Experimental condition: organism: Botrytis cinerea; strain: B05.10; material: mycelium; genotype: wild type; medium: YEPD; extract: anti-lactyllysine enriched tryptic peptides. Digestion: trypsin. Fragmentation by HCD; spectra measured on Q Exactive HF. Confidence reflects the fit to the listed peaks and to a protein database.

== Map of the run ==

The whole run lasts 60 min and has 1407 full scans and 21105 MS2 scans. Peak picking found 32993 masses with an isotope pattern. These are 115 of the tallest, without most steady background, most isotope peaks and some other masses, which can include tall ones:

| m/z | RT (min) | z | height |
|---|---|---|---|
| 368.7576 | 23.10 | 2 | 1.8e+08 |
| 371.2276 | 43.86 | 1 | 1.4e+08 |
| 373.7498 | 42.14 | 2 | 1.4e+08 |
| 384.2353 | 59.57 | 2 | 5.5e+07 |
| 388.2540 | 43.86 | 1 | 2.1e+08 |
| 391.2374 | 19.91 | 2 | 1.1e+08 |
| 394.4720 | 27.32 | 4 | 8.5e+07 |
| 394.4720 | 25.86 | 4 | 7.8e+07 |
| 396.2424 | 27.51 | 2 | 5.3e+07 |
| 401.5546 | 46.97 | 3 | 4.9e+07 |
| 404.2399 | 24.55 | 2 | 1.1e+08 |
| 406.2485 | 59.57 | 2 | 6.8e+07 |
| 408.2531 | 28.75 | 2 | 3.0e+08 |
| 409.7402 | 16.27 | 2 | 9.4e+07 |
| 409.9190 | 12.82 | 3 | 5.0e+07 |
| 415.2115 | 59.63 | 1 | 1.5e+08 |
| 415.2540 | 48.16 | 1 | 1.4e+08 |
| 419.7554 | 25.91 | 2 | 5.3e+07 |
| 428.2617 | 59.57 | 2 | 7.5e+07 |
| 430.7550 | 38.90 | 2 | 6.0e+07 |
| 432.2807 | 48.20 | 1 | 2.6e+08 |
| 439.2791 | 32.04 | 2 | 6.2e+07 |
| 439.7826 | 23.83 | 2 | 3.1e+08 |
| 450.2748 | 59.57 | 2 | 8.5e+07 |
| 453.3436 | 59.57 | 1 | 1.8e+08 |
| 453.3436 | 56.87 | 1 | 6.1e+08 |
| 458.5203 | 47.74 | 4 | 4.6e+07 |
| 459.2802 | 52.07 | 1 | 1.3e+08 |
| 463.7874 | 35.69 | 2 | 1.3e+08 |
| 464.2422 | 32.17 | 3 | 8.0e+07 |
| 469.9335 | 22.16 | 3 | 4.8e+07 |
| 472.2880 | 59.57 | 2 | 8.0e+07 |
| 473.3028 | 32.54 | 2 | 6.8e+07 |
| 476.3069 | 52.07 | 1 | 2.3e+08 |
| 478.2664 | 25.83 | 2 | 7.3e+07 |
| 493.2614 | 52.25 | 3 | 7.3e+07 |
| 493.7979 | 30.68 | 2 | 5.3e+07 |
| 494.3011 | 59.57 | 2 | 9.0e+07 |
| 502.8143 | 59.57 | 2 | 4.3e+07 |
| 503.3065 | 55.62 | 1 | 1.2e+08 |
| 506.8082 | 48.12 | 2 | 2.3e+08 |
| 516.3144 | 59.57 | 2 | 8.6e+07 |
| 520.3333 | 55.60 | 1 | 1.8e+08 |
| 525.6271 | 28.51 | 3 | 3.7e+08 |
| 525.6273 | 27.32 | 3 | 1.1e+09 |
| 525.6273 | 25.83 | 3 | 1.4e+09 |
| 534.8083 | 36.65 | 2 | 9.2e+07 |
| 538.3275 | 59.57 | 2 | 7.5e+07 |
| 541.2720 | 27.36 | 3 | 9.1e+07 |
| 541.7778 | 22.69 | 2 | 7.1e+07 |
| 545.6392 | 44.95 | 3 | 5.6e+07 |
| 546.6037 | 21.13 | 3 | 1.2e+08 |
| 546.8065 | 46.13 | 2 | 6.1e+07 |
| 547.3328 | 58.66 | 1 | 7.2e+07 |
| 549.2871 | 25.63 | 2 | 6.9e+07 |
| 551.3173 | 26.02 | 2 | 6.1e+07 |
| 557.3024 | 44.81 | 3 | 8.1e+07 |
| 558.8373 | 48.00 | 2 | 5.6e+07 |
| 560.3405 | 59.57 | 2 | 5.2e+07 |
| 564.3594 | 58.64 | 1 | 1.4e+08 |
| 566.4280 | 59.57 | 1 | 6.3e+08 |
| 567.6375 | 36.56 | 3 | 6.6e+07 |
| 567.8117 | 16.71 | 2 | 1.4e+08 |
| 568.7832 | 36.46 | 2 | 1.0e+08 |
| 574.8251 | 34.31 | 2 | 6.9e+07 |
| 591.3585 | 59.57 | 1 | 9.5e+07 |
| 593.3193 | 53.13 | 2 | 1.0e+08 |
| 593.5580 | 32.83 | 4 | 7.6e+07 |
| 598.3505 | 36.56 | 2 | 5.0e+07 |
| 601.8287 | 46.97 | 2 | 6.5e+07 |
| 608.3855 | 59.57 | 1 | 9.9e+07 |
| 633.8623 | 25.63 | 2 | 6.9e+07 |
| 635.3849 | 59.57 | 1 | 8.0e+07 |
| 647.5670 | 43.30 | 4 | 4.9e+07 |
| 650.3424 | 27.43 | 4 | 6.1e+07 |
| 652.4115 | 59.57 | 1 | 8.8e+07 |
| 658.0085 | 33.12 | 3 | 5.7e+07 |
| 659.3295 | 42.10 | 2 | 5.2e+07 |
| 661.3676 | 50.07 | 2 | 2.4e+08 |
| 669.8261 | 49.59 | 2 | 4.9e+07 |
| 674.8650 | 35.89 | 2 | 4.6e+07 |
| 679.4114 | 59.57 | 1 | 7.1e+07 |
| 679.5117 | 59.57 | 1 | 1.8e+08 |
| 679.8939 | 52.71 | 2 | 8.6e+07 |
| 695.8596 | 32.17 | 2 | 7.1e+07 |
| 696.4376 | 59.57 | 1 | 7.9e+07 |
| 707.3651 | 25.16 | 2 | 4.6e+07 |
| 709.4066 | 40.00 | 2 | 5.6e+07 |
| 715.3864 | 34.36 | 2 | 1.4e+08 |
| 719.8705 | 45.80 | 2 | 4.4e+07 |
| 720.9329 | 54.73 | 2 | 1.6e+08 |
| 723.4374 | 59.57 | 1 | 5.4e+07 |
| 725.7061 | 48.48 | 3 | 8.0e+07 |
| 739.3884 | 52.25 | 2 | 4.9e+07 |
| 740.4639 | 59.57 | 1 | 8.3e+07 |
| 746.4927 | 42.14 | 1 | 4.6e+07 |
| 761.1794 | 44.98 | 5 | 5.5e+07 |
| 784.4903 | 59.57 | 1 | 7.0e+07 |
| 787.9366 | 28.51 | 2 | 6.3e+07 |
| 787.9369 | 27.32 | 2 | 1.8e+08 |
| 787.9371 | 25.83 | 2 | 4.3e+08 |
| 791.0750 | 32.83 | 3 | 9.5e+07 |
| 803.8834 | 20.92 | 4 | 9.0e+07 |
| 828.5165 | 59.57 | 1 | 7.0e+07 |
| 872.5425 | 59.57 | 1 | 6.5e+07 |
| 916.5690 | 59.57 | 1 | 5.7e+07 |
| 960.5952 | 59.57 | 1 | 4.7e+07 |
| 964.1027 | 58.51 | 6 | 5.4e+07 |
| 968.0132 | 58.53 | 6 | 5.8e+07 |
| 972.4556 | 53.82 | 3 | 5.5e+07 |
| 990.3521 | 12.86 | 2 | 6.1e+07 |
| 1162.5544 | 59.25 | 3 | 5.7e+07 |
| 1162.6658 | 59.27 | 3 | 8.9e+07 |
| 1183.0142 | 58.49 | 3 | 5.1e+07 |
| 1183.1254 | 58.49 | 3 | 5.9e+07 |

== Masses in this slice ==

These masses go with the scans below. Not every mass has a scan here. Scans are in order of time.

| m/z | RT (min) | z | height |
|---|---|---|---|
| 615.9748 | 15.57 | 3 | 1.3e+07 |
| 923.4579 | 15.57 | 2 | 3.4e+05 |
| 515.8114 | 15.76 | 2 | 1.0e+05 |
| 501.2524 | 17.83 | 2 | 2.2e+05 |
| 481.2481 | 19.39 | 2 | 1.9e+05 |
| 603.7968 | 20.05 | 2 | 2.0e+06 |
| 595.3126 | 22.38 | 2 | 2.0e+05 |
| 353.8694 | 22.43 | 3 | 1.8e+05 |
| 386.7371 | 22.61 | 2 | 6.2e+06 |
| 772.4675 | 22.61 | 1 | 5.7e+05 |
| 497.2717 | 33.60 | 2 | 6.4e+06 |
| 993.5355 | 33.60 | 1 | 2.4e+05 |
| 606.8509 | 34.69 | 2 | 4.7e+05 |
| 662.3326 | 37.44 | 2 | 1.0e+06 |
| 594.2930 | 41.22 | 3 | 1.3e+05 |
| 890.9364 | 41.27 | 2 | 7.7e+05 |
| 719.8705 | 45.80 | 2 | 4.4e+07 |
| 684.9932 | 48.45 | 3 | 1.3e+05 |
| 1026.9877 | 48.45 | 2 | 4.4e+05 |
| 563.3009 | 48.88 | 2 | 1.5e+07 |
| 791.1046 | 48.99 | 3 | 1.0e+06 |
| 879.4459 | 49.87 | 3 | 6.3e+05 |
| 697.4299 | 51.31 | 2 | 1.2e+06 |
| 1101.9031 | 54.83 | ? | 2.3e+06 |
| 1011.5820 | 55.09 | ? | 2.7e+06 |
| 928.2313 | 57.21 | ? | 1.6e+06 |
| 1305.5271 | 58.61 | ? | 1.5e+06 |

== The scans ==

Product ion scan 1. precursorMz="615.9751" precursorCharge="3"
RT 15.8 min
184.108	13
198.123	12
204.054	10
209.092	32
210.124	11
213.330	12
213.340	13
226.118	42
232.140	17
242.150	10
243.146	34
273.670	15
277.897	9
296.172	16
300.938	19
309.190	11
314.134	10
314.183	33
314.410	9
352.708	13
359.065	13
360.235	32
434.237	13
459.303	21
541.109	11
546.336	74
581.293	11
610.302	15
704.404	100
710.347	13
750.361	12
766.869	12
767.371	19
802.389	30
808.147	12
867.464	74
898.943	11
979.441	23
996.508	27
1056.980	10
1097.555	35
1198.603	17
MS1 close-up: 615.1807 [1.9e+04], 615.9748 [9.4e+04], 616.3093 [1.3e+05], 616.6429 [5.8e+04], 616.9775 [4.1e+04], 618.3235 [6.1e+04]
Fragment assignments: y2 at 232.14, y3 at 360.24, y4 at 459.30, y5 at 546.34, y5(2+) at 273.67, y6(2+) at 309.19, y7 at 704.40, y7(2+) at 352.71, y8 at 867.46, y8(2+) at 434.24, y9 at 996.51, y10 at 1097.56, y11 at 1198.60, y14(2+) at 766.87, y15(2+) at 802.39, b2 at 243.15, b3 at 314.18, b9 at 979.44, b2-17 at 226.12, b3-18 at 296.17, p-17(3+) at 610.30, y14(2+) 13C at 767.37
Top hit: NKANGYTTEYSASVKGR
Confidence in the match: secure
Next best: none close

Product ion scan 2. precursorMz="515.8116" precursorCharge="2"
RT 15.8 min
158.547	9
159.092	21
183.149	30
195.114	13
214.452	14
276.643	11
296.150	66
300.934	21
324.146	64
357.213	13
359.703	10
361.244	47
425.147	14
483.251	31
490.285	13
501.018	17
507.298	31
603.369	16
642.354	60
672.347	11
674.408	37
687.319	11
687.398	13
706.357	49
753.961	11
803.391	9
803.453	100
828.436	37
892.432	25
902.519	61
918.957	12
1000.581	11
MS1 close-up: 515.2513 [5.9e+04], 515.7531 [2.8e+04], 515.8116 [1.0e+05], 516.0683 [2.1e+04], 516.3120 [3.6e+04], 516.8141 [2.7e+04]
Fragment assignments: y2 at 361.24, y3 at 490.29, y4 at 603.37, y5 at 674.41, y6 at 803.45, y7 at 902.52, b3 at 357.21, p-17(2+) at 507.30
Top hit: KVEALEK[hydroxyisobutyryl]K
Confidence in the match: uncertain
Next best: KVEALEKK[hydroxyisobutyryl] - outside chance

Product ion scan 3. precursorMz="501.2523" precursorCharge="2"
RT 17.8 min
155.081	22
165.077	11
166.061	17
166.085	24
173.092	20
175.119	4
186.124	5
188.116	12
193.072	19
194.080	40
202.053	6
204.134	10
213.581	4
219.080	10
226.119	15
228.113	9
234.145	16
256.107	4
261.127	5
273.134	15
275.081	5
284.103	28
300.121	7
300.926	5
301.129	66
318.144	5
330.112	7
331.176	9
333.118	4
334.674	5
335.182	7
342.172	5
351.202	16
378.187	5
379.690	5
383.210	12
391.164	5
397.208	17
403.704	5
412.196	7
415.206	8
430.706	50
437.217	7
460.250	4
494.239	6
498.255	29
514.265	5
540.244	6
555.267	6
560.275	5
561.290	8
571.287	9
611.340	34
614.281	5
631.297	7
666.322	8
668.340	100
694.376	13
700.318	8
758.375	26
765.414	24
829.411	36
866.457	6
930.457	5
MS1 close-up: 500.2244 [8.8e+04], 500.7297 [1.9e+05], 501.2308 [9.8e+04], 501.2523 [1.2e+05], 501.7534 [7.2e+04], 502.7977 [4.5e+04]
Fragment assignments: y2 at 234.15, y3 at 397.21, y4 at 498.26, y5 at 611.34, y6 at 758.38, y6(2+) at 379.69, y7 at 829.41, y7(2+) at 415.21, y8 at 930.46, b2 at 173.09, b4 at 391.16, y6-64 at 694.38, y7-64 at 765.41, y7-64(2+) at 383.21, y8-64 at 866.46, b2-18 at 155.08, b3-18 at 226.12
Top hit: ATAM[Oxidation]ITYSK
Confidence in the match: secure
Next best: none close

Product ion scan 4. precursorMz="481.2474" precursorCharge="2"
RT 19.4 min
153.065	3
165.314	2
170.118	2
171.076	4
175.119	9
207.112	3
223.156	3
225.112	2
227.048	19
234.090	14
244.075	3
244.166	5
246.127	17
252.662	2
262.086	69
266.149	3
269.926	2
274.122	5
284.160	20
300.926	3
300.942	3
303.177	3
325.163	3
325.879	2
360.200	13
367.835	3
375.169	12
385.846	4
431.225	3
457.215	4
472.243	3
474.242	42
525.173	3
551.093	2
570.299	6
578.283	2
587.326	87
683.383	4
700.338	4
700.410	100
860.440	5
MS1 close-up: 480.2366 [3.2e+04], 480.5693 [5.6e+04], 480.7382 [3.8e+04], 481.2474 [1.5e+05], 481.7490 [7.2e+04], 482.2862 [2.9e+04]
Fragment assignments: y1 at 175.12, y2 at 303.18, y3 at 360.20, y4 at 474.24, y5 at 587.33, y6 at 700.41, y7 at 860.44, b2 at 262.09, b3 at 375.17, y4-17 at 457.22, y5-17 at 570.30, y6-17 at 683.38, b2-18 at 244.08, a2 at 234.09, p-18(2+) at 472.24, internal C[Carbamidomethyl]I-28 at 246.13, internal C[Carbamidomethyl]I at 274.12
Top hit: TC[Carbamidomethyl]ILNGQR
Confidence in the match: secure
Next best: none close

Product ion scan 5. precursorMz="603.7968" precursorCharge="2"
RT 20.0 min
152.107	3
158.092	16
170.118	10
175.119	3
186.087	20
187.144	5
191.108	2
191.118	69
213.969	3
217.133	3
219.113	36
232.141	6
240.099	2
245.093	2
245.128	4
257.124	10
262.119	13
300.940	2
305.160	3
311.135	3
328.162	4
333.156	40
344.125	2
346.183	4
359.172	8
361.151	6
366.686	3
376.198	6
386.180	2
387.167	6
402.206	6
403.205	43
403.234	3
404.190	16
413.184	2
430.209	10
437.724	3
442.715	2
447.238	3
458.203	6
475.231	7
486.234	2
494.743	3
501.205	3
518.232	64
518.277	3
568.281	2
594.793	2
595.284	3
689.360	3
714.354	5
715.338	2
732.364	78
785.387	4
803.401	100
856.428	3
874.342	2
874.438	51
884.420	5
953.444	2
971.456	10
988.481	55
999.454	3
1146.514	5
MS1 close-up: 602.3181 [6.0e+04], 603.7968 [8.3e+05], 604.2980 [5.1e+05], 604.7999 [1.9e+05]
Fragment assignments: y1 at 175.12, y2 at 232.14, y3 at 346.18, y4 at 403.21, y5 at 518.23, y6 at 732.36, y6(2+) at 366.69, y7 at 803.40, y7(2+) at 402.21, y8 at 874.44, y8(2+) at 437.72, y9 at 988.48, y9(2+) at 494.74, y10(2+) at 568.28, b2 at 219.11, b3 at 333.16, b4 at 404.19, b5 at 475.23, b6 at 689.36, y1-17 at 158.09, y5-17 at 501.21, y6-18 at 714.35, y6-17 at 715.34, y7-18 at 785.39, y8-18 at 856.43, y9-17 at 971.46, y9-17(2+) at 486.23, b4-18 at 386.18, b4-17 at 387.17, b5-17 at 458.20, a2 at 191.12, a3 at 305.16, a4 at 376.20, a5 at 447.24, p-18(2+) at 594.79, p-17(2+) at 595.28, internal NA at 186.09, internal NAA at 257.12, internal FN at 262.12
Top hit: AFNAAK[hydroxyisobutyryl]DGNGR
Confidence in the match: probable
Next best: none close

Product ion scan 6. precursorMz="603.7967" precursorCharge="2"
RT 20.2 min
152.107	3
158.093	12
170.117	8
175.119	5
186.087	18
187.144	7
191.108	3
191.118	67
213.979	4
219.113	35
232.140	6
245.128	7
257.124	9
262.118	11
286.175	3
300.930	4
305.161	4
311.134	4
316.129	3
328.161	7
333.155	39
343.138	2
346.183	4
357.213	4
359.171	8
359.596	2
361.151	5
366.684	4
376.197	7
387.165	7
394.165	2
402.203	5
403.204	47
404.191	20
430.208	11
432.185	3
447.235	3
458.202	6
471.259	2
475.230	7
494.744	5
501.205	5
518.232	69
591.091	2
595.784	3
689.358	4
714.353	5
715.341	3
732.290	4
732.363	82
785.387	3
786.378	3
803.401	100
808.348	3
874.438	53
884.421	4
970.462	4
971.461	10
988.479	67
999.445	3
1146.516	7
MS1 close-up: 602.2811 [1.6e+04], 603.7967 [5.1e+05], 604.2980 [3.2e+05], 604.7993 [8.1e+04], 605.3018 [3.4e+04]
Same precursor as scan 5 and at about the same time. The peaks in common include that scan's y5, y6, y6(2+), y7, y7(2+), y8, y9 and y9(2+).
Fragment assignments: y1 at 175.12, y2 at 232.14, y3 at 346.18, y4 at 403.20, y5 at 518.23, y6 at 732.36, y6(2+) at 366.68, y7 at 803.40, y7(2+) at 402.20, y8 at 874.44, y9 at 988.48, y9(2+) at 494.74, b2 at 219.11, b3 at 333.16, b4 at 404.19, b5 at 475.23, b6 at 689.36, y1-17 at 158.09, y5-17 at 501.21, y6-18 at 714.35, y6-17 at 715.34, y7-18 at 785.39, y9-18 at 970.46, y9-17 at 971.46, b3-17 at 316.13, b4-17 at 387.17, b5-17 at 458.20, b7-18 at 786.38, a2 at 191.12, a3 at 305.16, a4 at 376.20, a5 at 447.24, internal NA at 186.09, internal NAA at 257.12, internal FN at 262.12, internal AK[hydroxyisobutyryl] at 286.18, internal AAK[hydroxyisobutyryl] at 357.21, internal NAAK[hydroxyisobutyryl] at 471.26
Top hit: AFNAAK[hydroxyisobutyryl]DGNGR
Confidence in the match: probable
Next best: none close

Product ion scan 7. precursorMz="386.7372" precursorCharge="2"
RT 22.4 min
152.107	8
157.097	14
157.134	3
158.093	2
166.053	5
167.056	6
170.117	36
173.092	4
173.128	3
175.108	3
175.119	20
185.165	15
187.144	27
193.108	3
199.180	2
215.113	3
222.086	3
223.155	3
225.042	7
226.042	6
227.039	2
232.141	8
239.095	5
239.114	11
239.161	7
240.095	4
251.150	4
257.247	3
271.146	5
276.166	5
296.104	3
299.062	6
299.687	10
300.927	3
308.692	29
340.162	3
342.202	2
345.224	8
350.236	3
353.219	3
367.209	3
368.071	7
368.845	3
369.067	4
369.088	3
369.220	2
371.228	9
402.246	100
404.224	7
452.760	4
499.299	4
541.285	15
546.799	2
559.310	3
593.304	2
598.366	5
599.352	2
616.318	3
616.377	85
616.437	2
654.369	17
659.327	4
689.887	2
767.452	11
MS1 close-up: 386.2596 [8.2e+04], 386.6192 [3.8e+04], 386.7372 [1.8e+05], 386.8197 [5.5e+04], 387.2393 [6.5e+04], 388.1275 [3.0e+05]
Fragment assignments: y1 at 175.12, y2 at 232.14, y3 at 345.22, y4 at 402.25, y5 at 616.38, y5(2+) at 308.69, b2 at 157.10, b3 at 371.23, y1-17 at 158.09, y2-17 at 215.11, y5-17 at 599.35, b3-18 at 353.22
Top hit: GVK[hydroxyisobutyryl]GLGR
Confidence in the match: probable
Next best: none close

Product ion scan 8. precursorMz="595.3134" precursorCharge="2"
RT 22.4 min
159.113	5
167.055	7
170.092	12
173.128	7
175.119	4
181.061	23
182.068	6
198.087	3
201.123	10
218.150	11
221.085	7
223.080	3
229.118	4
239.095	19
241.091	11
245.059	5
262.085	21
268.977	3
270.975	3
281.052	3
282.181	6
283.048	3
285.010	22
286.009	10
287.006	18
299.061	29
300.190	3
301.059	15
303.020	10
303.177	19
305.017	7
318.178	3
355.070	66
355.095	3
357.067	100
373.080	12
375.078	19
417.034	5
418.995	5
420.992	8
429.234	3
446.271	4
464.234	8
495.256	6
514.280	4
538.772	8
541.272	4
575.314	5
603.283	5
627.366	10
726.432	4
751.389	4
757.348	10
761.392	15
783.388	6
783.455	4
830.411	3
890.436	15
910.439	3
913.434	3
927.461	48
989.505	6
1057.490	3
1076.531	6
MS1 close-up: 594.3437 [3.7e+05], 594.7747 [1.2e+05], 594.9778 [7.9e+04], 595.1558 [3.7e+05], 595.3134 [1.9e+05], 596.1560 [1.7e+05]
Fragment assignments: y3 at 318.18, y4 at 446.27, y5 at 575.31, y6 at 761.39, y7 at 890.44, y8 at 989.51, y8(2+) at 495.26, y9 at 1076.53, y9(2+) at 538.77, b2 at 201.12, b3 at 300.19, b4 at 429.23, b3-18 at 282.18, a2 at 173.13
Top hit: ISVEWEKNGK
Confidence in the match: probable
Next best: none close

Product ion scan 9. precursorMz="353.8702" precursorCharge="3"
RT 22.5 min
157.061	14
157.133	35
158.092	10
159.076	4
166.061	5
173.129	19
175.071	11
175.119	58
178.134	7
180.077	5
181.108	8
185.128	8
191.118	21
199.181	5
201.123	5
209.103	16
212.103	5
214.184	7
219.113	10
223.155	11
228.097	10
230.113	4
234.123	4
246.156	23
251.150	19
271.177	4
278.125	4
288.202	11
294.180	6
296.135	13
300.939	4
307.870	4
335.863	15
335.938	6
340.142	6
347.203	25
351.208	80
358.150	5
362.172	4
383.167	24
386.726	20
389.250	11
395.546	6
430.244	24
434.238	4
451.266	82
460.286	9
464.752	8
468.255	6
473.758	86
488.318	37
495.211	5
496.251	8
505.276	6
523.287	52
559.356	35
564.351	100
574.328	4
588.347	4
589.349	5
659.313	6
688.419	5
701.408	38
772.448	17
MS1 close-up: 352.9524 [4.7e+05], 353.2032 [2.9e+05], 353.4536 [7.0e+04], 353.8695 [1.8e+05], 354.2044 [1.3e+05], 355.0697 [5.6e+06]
Fragment assignments: y1 at 175.12, y2 at 288.20, y3 at 451.27, y4 at 564.35, y5 at 701.41, y5(2+) at 351.21, y6 at 772.45, y6(2+) at 386.73, y7(2+) at 430.24, y8(2+) at 473.76, b2 at 201.12, b5 at 496.25, y1-17 at 158.09, y2-17 at 271.18, y3-17 at 434.24, y8-18(2+) at 464.75, a2 at 173.13, a5 at 468.26, internal SS-18 at 157.06, internal SA at 159.08, internal SS at 175.07, internal AH-28 at 181.11, internal AH at 209.10, internal HI-28 at 223.16, internal HI at 251.15, internal SAH-18 at 278.13, internal SAH at 296.14, internal SSAH at 383.17
Top hit: LSSAHIYLR
Confidence in the match: secure
Next best: none close

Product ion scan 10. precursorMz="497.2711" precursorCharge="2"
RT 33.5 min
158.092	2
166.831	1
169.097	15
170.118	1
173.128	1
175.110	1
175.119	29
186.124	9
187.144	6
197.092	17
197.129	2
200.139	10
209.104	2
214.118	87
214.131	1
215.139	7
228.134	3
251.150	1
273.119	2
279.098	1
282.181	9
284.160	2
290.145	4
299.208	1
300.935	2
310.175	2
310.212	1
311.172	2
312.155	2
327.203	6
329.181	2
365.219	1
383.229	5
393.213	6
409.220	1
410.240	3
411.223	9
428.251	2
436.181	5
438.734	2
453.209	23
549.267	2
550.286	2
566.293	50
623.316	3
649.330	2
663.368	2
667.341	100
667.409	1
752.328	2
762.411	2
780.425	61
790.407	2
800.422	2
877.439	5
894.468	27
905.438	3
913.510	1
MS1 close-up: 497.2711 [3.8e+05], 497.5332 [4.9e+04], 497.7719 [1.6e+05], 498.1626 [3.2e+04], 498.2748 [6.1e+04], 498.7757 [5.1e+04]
Fragment assignments: y1 at 175.12, y2 at 290.15, y3 at 453.21, y4 at 566.29, y5 at 667.34, y6 at 780.43, y7 at 894.47, b2 at 214.12, b3 at 327.20, b4 at 428.25, y1-17 at 158.09, y2-17 at 273.12, y3-17 at 436.18, y4-17 at 549.27, y5-18 at 649.33, y6-18 at 762.41, y7-17 at 877.44, y7-18(2+) at 438.73, b2-17 at 197.09, b3-17 at 310.18, b4-18 at 410.24, b4-17 at 411.22, a2 at 186.12, a3 at 299.21, internal IT-28 at 187.14, internal IT-18 at 197.13, internal NI-28 at 200.14, internal IT at 215.14, internal NI at 228.13, internal YD at 279.10, internal NIT-18 at 311.17, internal NIT at 329.18
Top hit: VNITIYDR
Confidence in the match: secure
Next best: none close

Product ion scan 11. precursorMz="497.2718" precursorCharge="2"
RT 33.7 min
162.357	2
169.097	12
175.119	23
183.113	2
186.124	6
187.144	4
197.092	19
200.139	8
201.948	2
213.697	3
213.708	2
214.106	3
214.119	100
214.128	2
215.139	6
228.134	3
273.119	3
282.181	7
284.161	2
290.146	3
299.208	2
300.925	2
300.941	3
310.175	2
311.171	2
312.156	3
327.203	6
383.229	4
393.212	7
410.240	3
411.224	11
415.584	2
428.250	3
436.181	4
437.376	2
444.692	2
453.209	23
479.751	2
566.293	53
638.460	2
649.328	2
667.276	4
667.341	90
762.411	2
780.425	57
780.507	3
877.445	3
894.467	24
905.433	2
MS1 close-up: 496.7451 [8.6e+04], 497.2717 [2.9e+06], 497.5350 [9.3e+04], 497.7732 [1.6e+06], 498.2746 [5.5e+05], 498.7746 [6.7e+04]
Same precursor as scan 10 and at about the same time. Shared peaks include scan 10's b4, y1, y2, y3, y4, y5, y6 and y7.
Fragment assignments: y1 at 175.12, y2 at 290.15, y3 at 453.21, y4 at 566.29, y5 at 667.34, y6 at 780.43, y7 at 894.47, b2 at 214.12, b3 at 327.20, b4 at 428.25, y2-17 at 273.12, y3-17 at 436.18, y5-18 at 649.33, y6-18 at 762.41, y7-17 at 877.45, b2-17 at 197.09, b3-17 at 310.18, b4-18 at 410.24, b4-17 at 411.22, a2 at 186.12, a3 at 299.21, internal IT-28 at 187.14, internal NI-28 at 200.14, internal IT at 215.14, internal NI at 228.13
Top hit: VNITIYDR
Confidence in the match: secure
Next best: none close

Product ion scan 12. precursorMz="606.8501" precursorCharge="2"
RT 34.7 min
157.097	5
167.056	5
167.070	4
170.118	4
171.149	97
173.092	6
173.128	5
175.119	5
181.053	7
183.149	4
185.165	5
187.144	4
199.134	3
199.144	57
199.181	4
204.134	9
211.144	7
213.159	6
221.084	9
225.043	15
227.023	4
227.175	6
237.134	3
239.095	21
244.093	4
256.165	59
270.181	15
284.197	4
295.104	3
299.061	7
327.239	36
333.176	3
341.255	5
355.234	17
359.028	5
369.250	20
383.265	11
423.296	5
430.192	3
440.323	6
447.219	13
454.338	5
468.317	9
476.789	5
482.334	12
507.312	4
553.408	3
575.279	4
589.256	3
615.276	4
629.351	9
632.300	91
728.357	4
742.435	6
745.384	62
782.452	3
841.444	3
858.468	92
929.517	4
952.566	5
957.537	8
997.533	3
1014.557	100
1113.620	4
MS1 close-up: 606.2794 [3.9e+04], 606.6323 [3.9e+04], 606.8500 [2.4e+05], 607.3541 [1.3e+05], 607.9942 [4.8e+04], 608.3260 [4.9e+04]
Fragment assignments: y2 at 204.13, y3 at 333.18, y4 at 447.22, y5 at 575.28, y6 at 632.30, y7 at 745.38, y8 at 858.47, y9 at 957.54, y10 at 1014.56, y11 at 1113.62, b2 at 199.14, b3 at 256.17, b4 at 355.23, b5 at 468.32, y4-17 at 430.19, y6-17 at 615.28, y7-17 at 728.36, y8-17 at 841.44, y10-17 at 997.53, a2 at 171.15, a4 at 327.24, a5 at 440.32, internal VG at 157.10, internal VL-28 at 185.17, internal LL-28 at 199.18, internal VL at 213.16, internal LL at 227.18, internal NE at 244.09, internal GVL at 270.18, internal LLG at 284.20, internal VGVL at 369.25, internal GVLL at 383.27
Top hit: VVGVLLGQNEGK
Confidence in the match: secure
Next best: none close

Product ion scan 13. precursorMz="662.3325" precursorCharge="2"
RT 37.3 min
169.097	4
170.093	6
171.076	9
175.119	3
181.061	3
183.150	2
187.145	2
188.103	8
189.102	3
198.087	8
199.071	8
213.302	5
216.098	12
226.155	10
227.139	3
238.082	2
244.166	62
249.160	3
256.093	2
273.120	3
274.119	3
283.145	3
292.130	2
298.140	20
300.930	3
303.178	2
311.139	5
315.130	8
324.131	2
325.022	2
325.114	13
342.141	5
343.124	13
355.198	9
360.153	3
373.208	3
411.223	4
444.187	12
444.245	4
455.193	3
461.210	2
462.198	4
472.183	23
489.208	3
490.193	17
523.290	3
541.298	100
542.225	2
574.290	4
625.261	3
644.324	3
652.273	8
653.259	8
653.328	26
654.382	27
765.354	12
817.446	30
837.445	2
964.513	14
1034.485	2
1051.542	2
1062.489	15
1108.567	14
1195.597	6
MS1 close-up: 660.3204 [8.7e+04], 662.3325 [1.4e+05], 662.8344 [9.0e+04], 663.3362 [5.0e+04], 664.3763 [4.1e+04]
Fragment assignments: y2 at 244.17, y3 at 373.21, y4 at 444.25, y5 at 541.30, y6 at 654.38, y7 at 817.45, y8 at 964.51, y9 at 1051.54, y10 at 1108.57, y11 at 1195.60, b2 at 216.10, b3 at 273.12, b4 at 360.15, y2-18 at 226.16, y2-17 at 227.14, y3-18 at 355.20, y5-18 at 523.29, b2-18 at 198.09, b2-17 at 199.07, b3-17 at 256.09, b4-18 at 342.14, b4-17 at 343.12, b5-18 at 489.21, b5-17 at 490.19, b6-18 at 652.27, b6-17 at 653.26, b7-18 at 765.35, b10-18 at 1062.49, a2 at 188.10, p-18(2+) at 653.33, internal PA at 169.10, internal GSF-18 at 274.12, internal FY-28 at 283.15, internal GSF at 292.13, internal PAE at 298.14, internal FY at 311.14, internal IPAE at 411.22, internal GSFY at 455.19
Top hit: QSGSFYIPAEPK
Confidence in the match: secure
Next best: none close

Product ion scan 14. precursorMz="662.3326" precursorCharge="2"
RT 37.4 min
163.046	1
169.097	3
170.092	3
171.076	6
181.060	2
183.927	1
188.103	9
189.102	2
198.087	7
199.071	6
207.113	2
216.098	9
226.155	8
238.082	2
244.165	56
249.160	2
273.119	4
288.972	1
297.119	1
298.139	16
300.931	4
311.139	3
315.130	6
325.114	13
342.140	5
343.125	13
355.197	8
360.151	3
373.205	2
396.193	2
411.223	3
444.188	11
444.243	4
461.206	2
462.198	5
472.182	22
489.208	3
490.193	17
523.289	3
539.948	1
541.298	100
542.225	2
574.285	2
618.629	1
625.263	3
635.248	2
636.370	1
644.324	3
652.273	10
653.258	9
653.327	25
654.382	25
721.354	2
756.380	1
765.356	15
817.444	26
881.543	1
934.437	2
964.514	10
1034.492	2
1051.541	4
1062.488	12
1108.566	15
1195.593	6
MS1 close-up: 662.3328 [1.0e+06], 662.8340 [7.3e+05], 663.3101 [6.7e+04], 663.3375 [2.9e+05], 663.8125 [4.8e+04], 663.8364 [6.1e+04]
The same precursor as scan 13 and at about the same time. The peaks in common include scan 13's y4, y5, y6, y7, y8, y9, y10 and y11.
Fragment assignments: y2 at 244.17, y3 at 373.21, y4 at 444.24, y5 at 541.30, y6 at 654.38, y7 at 817.44, y8 at 964.51, y9 at 1051.54, y10 at 1108.57, y11 at 1195.59, b2 at 216.10, b3 at 273.12, b4 at 360.15, y2-18 at 226.16, y3-18 at 355.20, y5-18 at 523.29, y6-18 at 636.37, b2-18 at 198.09, b2-17 at 199.07, b4-18 at 342.14, b4-17 at 343.13, b5-18 at 489.21, b5-17 at 490.19, b6-18 at 652.27, b6-17 at 653.26, b7-18 at 765.36, b9-17 at 934.44, b10-18 at 1062.49, a2 at 188.10, p-18(2+) at 653.33, internal PA at 169.10, internal PAE at 298.14, internal FY at 311.14, internal IPAE at 411.22
Top hit: QSGSFYIPAEPK
Confidence in the match: secure
Next best: none close

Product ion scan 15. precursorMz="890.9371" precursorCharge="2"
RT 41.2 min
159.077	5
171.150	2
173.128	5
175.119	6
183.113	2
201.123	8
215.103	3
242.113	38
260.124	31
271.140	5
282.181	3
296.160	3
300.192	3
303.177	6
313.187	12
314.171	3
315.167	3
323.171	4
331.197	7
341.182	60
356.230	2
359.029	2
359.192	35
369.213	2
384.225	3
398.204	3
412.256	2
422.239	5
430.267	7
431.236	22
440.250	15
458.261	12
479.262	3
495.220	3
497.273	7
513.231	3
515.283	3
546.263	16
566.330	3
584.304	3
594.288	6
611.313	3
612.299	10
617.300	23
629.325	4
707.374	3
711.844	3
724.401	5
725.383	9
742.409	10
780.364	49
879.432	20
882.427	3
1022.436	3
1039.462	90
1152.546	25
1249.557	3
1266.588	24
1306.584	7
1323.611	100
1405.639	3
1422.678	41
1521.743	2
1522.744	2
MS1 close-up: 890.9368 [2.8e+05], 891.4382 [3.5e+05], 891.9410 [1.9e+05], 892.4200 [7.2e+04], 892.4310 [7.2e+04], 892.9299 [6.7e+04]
Fragment assignments: y1 at 175.12, y2 at 303.18, y3 at 431.24, y4 at 546.26, y5 at 617.30, y6 at 780.36, y7 at 879.43, y8 at 1039.46, y9 at 1152.55, y10 at 1266.59, y11 at 1323.61, y12 at 1422.68, y12(2+) at 711.84, y13 at 1521.74, b2 at 159.08, b3 at 260.12, b4 at 359.19, b5 at 458.26, b6 at 515.28, b7 at 629.33, b8 at 742.41, y8-17 at 1022.44, y10-17 at 1249.56, y11-17 at 1306.58, b3-18 at 242.11, b4-18 at 341.18, b5-18 at 440.25, b6-18 at 497.27, b7-18 at 611.31, b7-17 at 612.30, b8-18 at 724.40, b8-17 at 725.38, a4 at 331.20, a5 at 430.27, p-17(2+) at 882.43, internal TV-28 at 173.13, internal TV-18 at 183.11, internal TV at 201.12, internal VGN at 271.14, internal TVV-18 at 282.18, internal TVV at 300.19, internal VGNI at 384.23, y13 13C at 1522.74
Top hit: SATVVGNIC[Carbamidomethyl]VYADQQR
Confidence in the match: secure
Next best: none close

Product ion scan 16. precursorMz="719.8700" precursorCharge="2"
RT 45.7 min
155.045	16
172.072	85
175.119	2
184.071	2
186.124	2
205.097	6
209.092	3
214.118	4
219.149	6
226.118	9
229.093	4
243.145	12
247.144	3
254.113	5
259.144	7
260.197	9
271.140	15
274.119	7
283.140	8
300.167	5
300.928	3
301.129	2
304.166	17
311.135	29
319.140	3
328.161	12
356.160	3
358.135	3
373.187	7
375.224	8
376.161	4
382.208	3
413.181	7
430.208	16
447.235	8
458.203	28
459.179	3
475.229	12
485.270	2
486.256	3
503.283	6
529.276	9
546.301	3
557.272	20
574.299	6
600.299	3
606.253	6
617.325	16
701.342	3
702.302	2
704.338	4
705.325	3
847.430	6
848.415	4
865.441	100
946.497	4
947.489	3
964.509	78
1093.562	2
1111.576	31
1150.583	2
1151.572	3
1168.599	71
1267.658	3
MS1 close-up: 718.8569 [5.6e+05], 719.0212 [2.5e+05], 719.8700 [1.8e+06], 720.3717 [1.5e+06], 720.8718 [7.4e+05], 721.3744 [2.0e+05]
Fragment assignments: y2 at 260.20, y3 at 375.22, y4 at 503.28, y5 at 617.33, y7 at 865.44, y8 at 964.51, y9 at 1111.58, y10 at 1168.60, y11 at 1267.66, b2 at 172.07, b3 at 271.14, b4 at 328.16, b5 at 475.23, b6 at 574.30, y4-18 at 485.27, y4-17 at 486.26, y5-17 at 600.30, y6-17 at 701.34, y7-18 at 847.43, y7-17 at 848.42, y8-18 at 946.50, y8-17 at 947.49, y9-18 at 1093.56, y10-18 at 1150.58, y10-17 at 1151.57, b2-17 at 155.05, b3-17 at 254.11, b4-17 at 311.14, b5-17 at 458.20, b6-17 at 557.27, b7-17 at 704.34, a3 at 243.15, a4 at 300.17, a5 at 447.24, a6 at 546.30, internal NV-28 at 186.12, internal GF at 205.10, internal NV at 214.12, internal FV-28 at 219.15, internal FV at 247.14, internal VGF at 304.17, internal NQD at 358.14
Top hit: GNVGFVFTNQDLK
Confidence in the match: secure
Next best: none close

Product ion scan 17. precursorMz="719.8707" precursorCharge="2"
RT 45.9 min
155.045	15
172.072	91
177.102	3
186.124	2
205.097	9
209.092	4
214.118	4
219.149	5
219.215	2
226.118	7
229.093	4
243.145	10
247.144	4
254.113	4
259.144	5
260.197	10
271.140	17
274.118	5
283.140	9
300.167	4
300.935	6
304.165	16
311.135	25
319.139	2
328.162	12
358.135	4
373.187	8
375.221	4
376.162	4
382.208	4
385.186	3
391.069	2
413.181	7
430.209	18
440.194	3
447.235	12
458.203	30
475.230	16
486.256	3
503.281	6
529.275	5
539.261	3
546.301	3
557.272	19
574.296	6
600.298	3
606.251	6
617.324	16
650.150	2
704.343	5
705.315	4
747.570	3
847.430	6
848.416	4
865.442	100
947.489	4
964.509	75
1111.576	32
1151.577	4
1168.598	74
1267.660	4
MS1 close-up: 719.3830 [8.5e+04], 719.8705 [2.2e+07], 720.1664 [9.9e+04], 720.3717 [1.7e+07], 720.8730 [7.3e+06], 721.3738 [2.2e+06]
The same precursor as scan 16 and at about the same time. Recurring here: scan 16's y3, y4, y5, y7, y8, y9, y10 and y11.
Fragment assignments: y2 at 260.20, y3 at 375.22, y4 at 503.28, y5 at 617.32, y7 at 865.44, y8 at 964.51, y9 at 1111.58, y10 at 1168.60, y11 at 1267.66, b2 at 172.07, b3 at 271.14, b4 at 328.16, b5 at 475.23, b6 at 574.30, y4-17 at 486.26, y5-17 at 600.30, y7-18 at 847.43, y7-17 at 848.42, y8-17 at 947.49, y10-17 at 1151.58, b2-17 at 155.05, b3-17 at 254.11, b4-17 at 311.14, b5-17 at 458.20, b6-17 at 557.27, b7-17 at 704.34, a3 at 243.15, a4 at 300.17, a5 at 447.24, a6 at 546.30, internal GF-28 at 177.10, internal NV-28 at 186.12, internal GF at 205.10, internal NV at 214.12, internal FV-28 at 219.15, internal FV at 247.14, internal VGF at 304.17, internal NQD at 358.14
Top hit: GNVGFVFTNQDLK
Confidence in the match: secure
Next best: none close

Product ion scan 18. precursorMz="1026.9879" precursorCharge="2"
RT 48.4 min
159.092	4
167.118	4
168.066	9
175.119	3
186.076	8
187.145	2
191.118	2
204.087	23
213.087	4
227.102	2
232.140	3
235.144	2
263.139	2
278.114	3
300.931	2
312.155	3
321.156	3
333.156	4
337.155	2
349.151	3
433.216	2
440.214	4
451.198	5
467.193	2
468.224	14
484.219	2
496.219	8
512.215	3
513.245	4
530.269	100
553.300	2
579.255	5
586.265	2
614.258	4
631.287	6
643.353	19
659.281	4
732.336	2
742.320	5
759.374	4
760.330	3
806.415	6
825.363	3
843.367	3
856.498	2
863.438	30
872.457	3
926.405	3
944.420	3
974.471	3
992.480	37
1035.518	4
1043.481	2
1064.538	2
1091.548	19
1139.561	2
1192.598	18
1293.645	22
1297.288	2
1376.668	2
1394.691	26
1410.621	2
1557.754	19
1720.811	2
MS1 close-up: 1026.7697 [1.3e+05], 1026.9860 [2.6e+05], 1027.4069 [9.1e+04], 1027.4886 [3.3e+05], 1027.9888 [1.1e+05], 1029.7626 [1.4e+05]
Fragment assignments: y1 at 175.12, y2 at 232.14, y4 at 433.22, y5 at 530.27, y6 at 643.35, y7 at 806.42, y8 at 863.44, y9 at 992.48, y10 at 1091.55, y11 at 1192.60, y12 at 1293.65, y13 at 1394.69, y14 at 1557.75, y15 at 1720.81, b4 at 333.16, b5 at 496.22, b6 at 659.28, b7 at 760.33, b13 at 1410.62, y5-17 at 513.25, y9-18 at 974.47, b7-18 at 742.32, b8-18 at 843.37, b9-18 at 944.42, b10-18 at 1043.48, a2 at 191.12, a5 at 468.22, a6 at 631.29, a7 at 732.34, internal GGY at 278.11, internal AGGY at 349.15
Top hit: FAGGYYTTTVEGYIPSNGR
Confidence in the match: secure
Next best: none close

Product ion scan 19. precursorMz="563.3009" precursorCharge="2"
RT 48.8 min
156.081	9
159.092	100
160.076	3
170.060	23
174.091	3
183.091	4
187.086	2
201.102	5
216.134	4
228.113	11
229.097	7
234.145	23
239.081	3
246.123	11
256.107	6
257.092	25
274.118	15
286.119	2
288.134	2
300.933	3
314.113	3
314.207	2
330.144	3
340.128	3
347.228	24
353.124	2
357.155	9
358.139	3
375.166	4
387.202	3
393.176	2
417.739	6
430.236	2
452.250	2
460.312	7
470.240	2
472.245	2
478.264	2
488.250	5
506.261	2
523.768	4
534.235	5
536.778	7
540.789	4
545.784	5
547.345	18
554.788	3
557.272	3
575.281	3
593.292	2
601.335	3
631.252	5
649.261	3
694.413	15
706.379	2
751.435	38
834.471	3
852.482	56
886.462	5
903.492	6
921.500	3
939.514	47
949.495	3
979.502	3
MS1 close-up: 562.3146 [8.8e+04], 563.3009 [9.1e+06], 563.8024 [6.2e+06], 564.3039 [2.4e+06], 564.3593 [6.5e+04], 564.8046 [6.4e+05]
Fragment assignments: y2 at 234.15, y3 at 347.23, y4 at 460.31, y5 at 547.35, y6 at 694.41, y7 at 751.44, y8 at 852.48, y9 at 939.51, b2 at 274.12, b3 at 375.17, y2-18 at 216.13, y8-18 at 834.47, y8-18(2+) at 417.74, y9-18 at 921.50, b2-18 at 256.11, b3-18 at 357.16, a2 at 246.12, p-17(2+) at 554.79, internal SIL at 314.21, internal STGF at 393.18, immonium W at 159.09
Top hit: WSTGFSILSK
Confidence in the match: secure
Next best: none close

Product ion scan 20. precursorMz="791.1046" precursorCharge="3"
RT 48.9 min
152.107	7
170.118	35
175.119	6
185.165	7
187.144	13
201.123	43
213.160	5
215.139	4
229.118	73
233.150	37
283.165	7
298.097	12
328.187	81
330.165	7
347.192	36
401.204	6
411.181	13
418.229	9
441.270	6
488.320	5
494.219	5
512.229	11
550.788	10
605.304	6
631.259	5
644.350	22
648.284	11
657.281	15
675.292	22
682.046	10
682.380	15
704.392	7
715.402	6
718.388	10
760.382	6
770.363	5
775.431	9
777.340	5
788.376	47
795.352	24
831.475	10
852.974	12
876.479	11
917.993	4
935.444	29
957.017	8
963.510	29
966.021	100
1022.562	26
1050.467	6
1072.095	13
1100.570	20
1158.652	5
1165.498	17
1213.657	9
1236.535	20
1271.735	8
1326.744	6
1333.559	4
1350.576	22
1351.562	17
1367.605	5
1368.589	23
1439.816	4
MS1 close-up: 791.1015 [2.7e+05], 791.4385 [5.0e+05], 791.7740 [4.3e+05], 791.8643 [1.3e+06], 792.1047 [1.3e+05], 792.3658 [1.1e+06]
Fragment assignments: y1 at 175.12, y4 at 488.32, y6 at 704.39, y7 at 775.43, y8 at 876.48, y9 at 963.51, y10 at 1100.57, y10(2+) at 550.79, y11 at 1213.66, y12 at 1326.74, y13 at 1439.82, y15(2+) at 852.97, y17(2+) at 966.02, y18(2+) at 1022.56, y18(3+) at 682.05, y19(2+) at 1072.10, b2 at 229.12, b3 at 328.19, b4 at 441.27, b10 at 1158.65, b11 at 1271.74, y17-18(2+) at 957.02, a2 at 201.12, internal IV-28 at 185.17, internal IV at 213.16, internal SEI at 330.17, internal ASEI at 401.20, internal PEHQL at 605.30, internal PEHQLL at 718.39, y18(3+) 13C at 682.38
Top hit: DIVLPEHQLLLHSTASEISIR
Confidence in the match: secure
Next best: none close

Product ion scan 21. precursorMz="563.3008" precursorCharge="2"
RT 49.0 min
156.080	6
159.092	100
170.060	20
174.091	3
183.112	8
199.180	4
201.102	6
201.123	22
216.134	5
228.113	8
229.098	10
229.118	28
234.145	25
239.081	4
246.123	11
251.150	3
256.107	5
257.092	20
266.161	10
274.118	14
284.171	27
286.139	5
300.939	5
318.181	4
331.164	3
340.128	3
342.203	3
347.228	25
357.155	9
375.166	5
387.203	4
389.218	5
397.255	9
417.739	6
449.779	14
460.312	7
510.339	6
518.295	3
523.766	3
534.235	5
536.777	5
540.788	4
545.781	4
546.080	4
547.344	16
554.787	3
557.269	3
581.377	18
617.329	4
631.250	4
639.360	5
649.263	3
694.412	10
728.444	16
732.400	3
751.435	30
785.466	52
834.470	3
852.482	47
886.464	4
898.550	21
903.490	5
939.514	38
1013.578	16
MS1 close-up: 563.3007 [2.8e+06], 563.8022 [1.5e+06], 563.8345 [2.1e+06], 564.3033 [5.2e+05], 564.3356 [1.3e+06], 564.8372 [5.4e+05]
Same precursor as scan 19 and at about the same time. The peaks in common include scan 19's y2, y3, y4, y5, y6, y7, y8 and y9.
Fragment assignments: y2 at 234.15, y3 at 347.23, y4 at 460.31, y5 at 547.34, y6 at 694.41, y7 at 751.44, y8 at 852.48, y9 at 939.51, b2 at 274.12, b3 at 375.17, y2-18 at 216.13, y8-18 at 834.47, y8-18(2+) at 417.74, b2-18 at 256.11, b3-18 at 357.16, a2 at 246.12, p-17(2+) at 554.79, internal SI-18 at 183.11, internal SI at 201.12, immonium W at 159.09
Top hit: WSTGFSILSK
Confidence in the match: secure
Next best: none close

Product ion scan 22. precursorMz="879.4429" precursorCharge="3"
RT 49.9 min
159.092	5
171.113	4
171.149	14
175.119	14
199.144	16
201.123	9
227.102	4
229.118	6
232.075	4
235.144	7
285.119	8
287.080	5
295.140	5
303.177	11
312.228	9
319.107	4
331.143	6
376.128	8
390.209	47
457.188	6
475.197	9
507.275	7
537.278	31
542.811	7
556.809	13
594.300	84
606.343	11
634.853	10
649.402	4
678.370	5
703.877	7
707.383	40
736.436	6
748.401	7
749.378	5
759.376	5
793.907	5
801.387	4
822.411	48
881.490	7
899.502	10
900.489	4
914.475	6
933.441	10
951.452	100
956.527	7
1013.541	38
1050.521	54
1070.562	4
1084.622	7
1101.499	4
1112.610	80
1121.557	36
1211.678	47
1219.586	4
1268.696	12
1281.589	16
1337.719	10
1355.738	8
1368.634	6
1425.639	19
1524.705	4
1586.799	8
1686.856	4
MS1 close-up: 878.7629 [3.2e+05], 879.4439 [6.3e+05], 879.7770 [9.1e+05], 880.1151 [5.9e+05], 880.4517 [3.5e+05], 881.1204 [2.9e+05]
Fragment assignments: y1 at 175.12, y2 at 303.18, y3 at 390.21, y4 at 537.28, y5 at 594.30, y6 at 707.38, y7 at 822.41, y8 at 951.45, y9 at 1050.52, y10 at 1121.56, y11 at 1281.59, y13 at 1425.64, y14 at 1524.71, y23(2+) at 1219.59, b2 at 199.14, b3 at 312.23, b6 at 649.40, b7 at 736.44, b8 at 899.50, b9 at 956.53, b10 at 1013.54, b10(2+) at 507.28, b11 at 1112.61, b11(2+) at 556.81, b12 at 1211.68, b12(2+) at 606.34, b13 at 1268.70, b13(2+) at 634.85, b14 at 1355.74, b14(2+) at 678.37, b16 at 1586.80, b16(2+) at 793.91, y8-18 at 933.44, b8-18 at 881.49, b14-18 at 1337.72, b15-18(2+) at 749.38, a2 at 171.15, a11 at 1084.62, internal AV at 171.11, internal VT at 201.12, internal VE at 229.12, internal C[Carbamidomethyl]A at 232.08, internal SC[Carbamidomethyl]A at 319.11, internal C[Carbamidomethyl]AV at 331.14, internal GSC[Carbamidomethyl]A at 376.13
Top hit: VVLVTHSYGGVVGSC[Carbamidomethyl]AVEDLGFSQR
Confidence in the match: secure
Next best: none close

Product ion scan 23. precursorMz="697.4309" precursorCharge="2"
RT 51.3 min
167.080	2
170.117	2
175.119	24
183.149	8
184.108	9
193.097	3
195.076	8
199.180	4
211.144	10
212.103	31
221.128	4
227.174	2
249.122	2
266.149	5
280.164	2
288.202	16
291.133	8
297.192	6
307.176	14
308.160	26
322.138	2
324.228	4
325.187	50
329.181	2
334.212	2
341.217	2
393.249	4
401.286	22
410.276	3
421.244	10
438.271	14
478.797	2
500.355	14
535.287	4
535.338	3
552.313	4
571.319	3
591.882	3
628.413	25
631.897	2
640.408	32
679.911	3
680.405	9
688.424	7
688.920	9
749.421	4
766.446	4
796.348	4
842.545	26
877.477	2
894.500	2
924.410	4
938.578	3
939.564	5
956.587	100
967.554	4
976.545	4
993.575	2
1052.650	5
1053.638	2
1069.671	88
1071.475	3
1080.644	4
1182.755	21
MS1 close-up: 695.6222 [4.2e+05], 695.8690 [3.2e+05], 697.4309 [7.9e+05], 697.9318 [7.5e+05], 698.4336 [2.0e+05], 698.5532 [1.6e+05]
Fragment assignments: y1 at 175.12, y2 at 288.20, y3 at 401.29, y4 at 500.36, y5 at 628.41, y6 at 842.55, y7 at 956.59, y7(2+) at 478.80, y8 at 1069.67, y8(2+) at 535.34, y9 at 1182.76, y9(2+) at 591.88, y10(2+) at 640.41, b2 at 212.10, b3 at 325.19, b4 at 438.27, b5 at 552.31, b6 at 766.45, b7 at 894.50, b8 at 993.58, y7-17 at 939.56, y8-17 at 1052.65, y10-17(2+) at 631.90, b2-17 at 195.08, b3-18 at 307.18, b3-17 at 308.16, b4-17 at 421.24, b5-17 at 535.29, b6-17 at 749.42, b7-17 at 877.48, b8-17 at 976.55, a2 at 184.11, a3 at 297.19, a4 at 410.28, p-18(2+) at 688.42, p-17(2+) at 688.92, internal PL-28 at 183.15, internal LL-28 at 199.18, internal PL at 211.14, internal LL at 227.17, internal PLL at 324.23, internal NK[hydroxyisobutyryl] at 329.18, internal LLN at 341.22
Top hit: NPLLNK[hydroxyisobutyryl]QVLLR
Confidence in the match: probable
Next best: none close

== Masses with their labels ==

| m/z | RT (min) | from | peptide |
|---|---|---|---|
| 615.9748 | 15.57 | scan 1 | NKANGYTTEYSASVKGR |
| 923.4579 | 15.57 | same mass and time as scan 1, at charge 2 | NKANGYTTEYSASVKGR |
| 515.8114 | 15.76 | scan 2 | KVEALEK[hydroxyisobutyryl]K (site uncertain) |
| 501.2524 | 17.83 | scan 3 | ATAM[Oxidation]ITYSK |
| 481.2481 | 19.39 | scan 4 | TC[Carbamidomethyl]ILNGQR |
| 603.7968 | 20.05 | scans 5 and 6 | AFNAAK[hydroxyisobutyryl]DGNGR |
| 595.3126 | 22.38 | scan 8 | ISVEWEKNGK |
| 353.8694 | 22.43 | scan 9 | LSSAHIYLR |
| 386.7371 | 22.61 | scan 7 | GVK[hydroxyisobutyryl]GLGR |
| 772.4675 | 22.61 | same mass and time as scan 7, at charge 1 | GVK[hydroxyisobutyryl]GLGR |
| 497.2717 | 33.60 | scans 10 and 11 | VNITIYDR |
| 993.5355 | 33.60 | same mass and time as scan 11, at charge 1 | VNITIYDR |
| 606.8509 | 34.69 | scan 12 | VVGVLLGQNEGK |
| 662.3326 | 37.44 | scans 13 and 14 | QSGSFYIPAEPK |
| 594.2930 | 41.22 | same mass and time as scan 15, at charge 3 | SATVVGNIC[Carbamidomethyl]VYADQQR |
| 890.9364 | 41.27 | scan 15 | SATVVGNIC[Carbamidomethyl]VYADQQR |
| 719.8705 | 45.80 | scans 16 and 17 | GNVGFVFTNQDLK |
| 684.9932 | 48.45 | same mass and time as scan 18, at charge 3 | FAGGYYTTTVEGYIPSNGR |
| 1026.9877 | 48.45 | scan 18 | FAGGYYTTTVEGYIPSNGR |
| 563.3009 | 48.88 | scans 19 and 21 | WSTGFSILSK |
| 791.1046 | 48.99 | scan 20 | DIVLPEHQLLLHSTASEISIR |
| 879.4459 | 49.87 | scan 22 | VVLVTHSYGGVVGSC[Carbamidomethyl]AVEDLGFSQR |
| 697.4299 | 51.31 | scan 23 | NPLLNK[hydroxyisobutyryl]QVLLR |
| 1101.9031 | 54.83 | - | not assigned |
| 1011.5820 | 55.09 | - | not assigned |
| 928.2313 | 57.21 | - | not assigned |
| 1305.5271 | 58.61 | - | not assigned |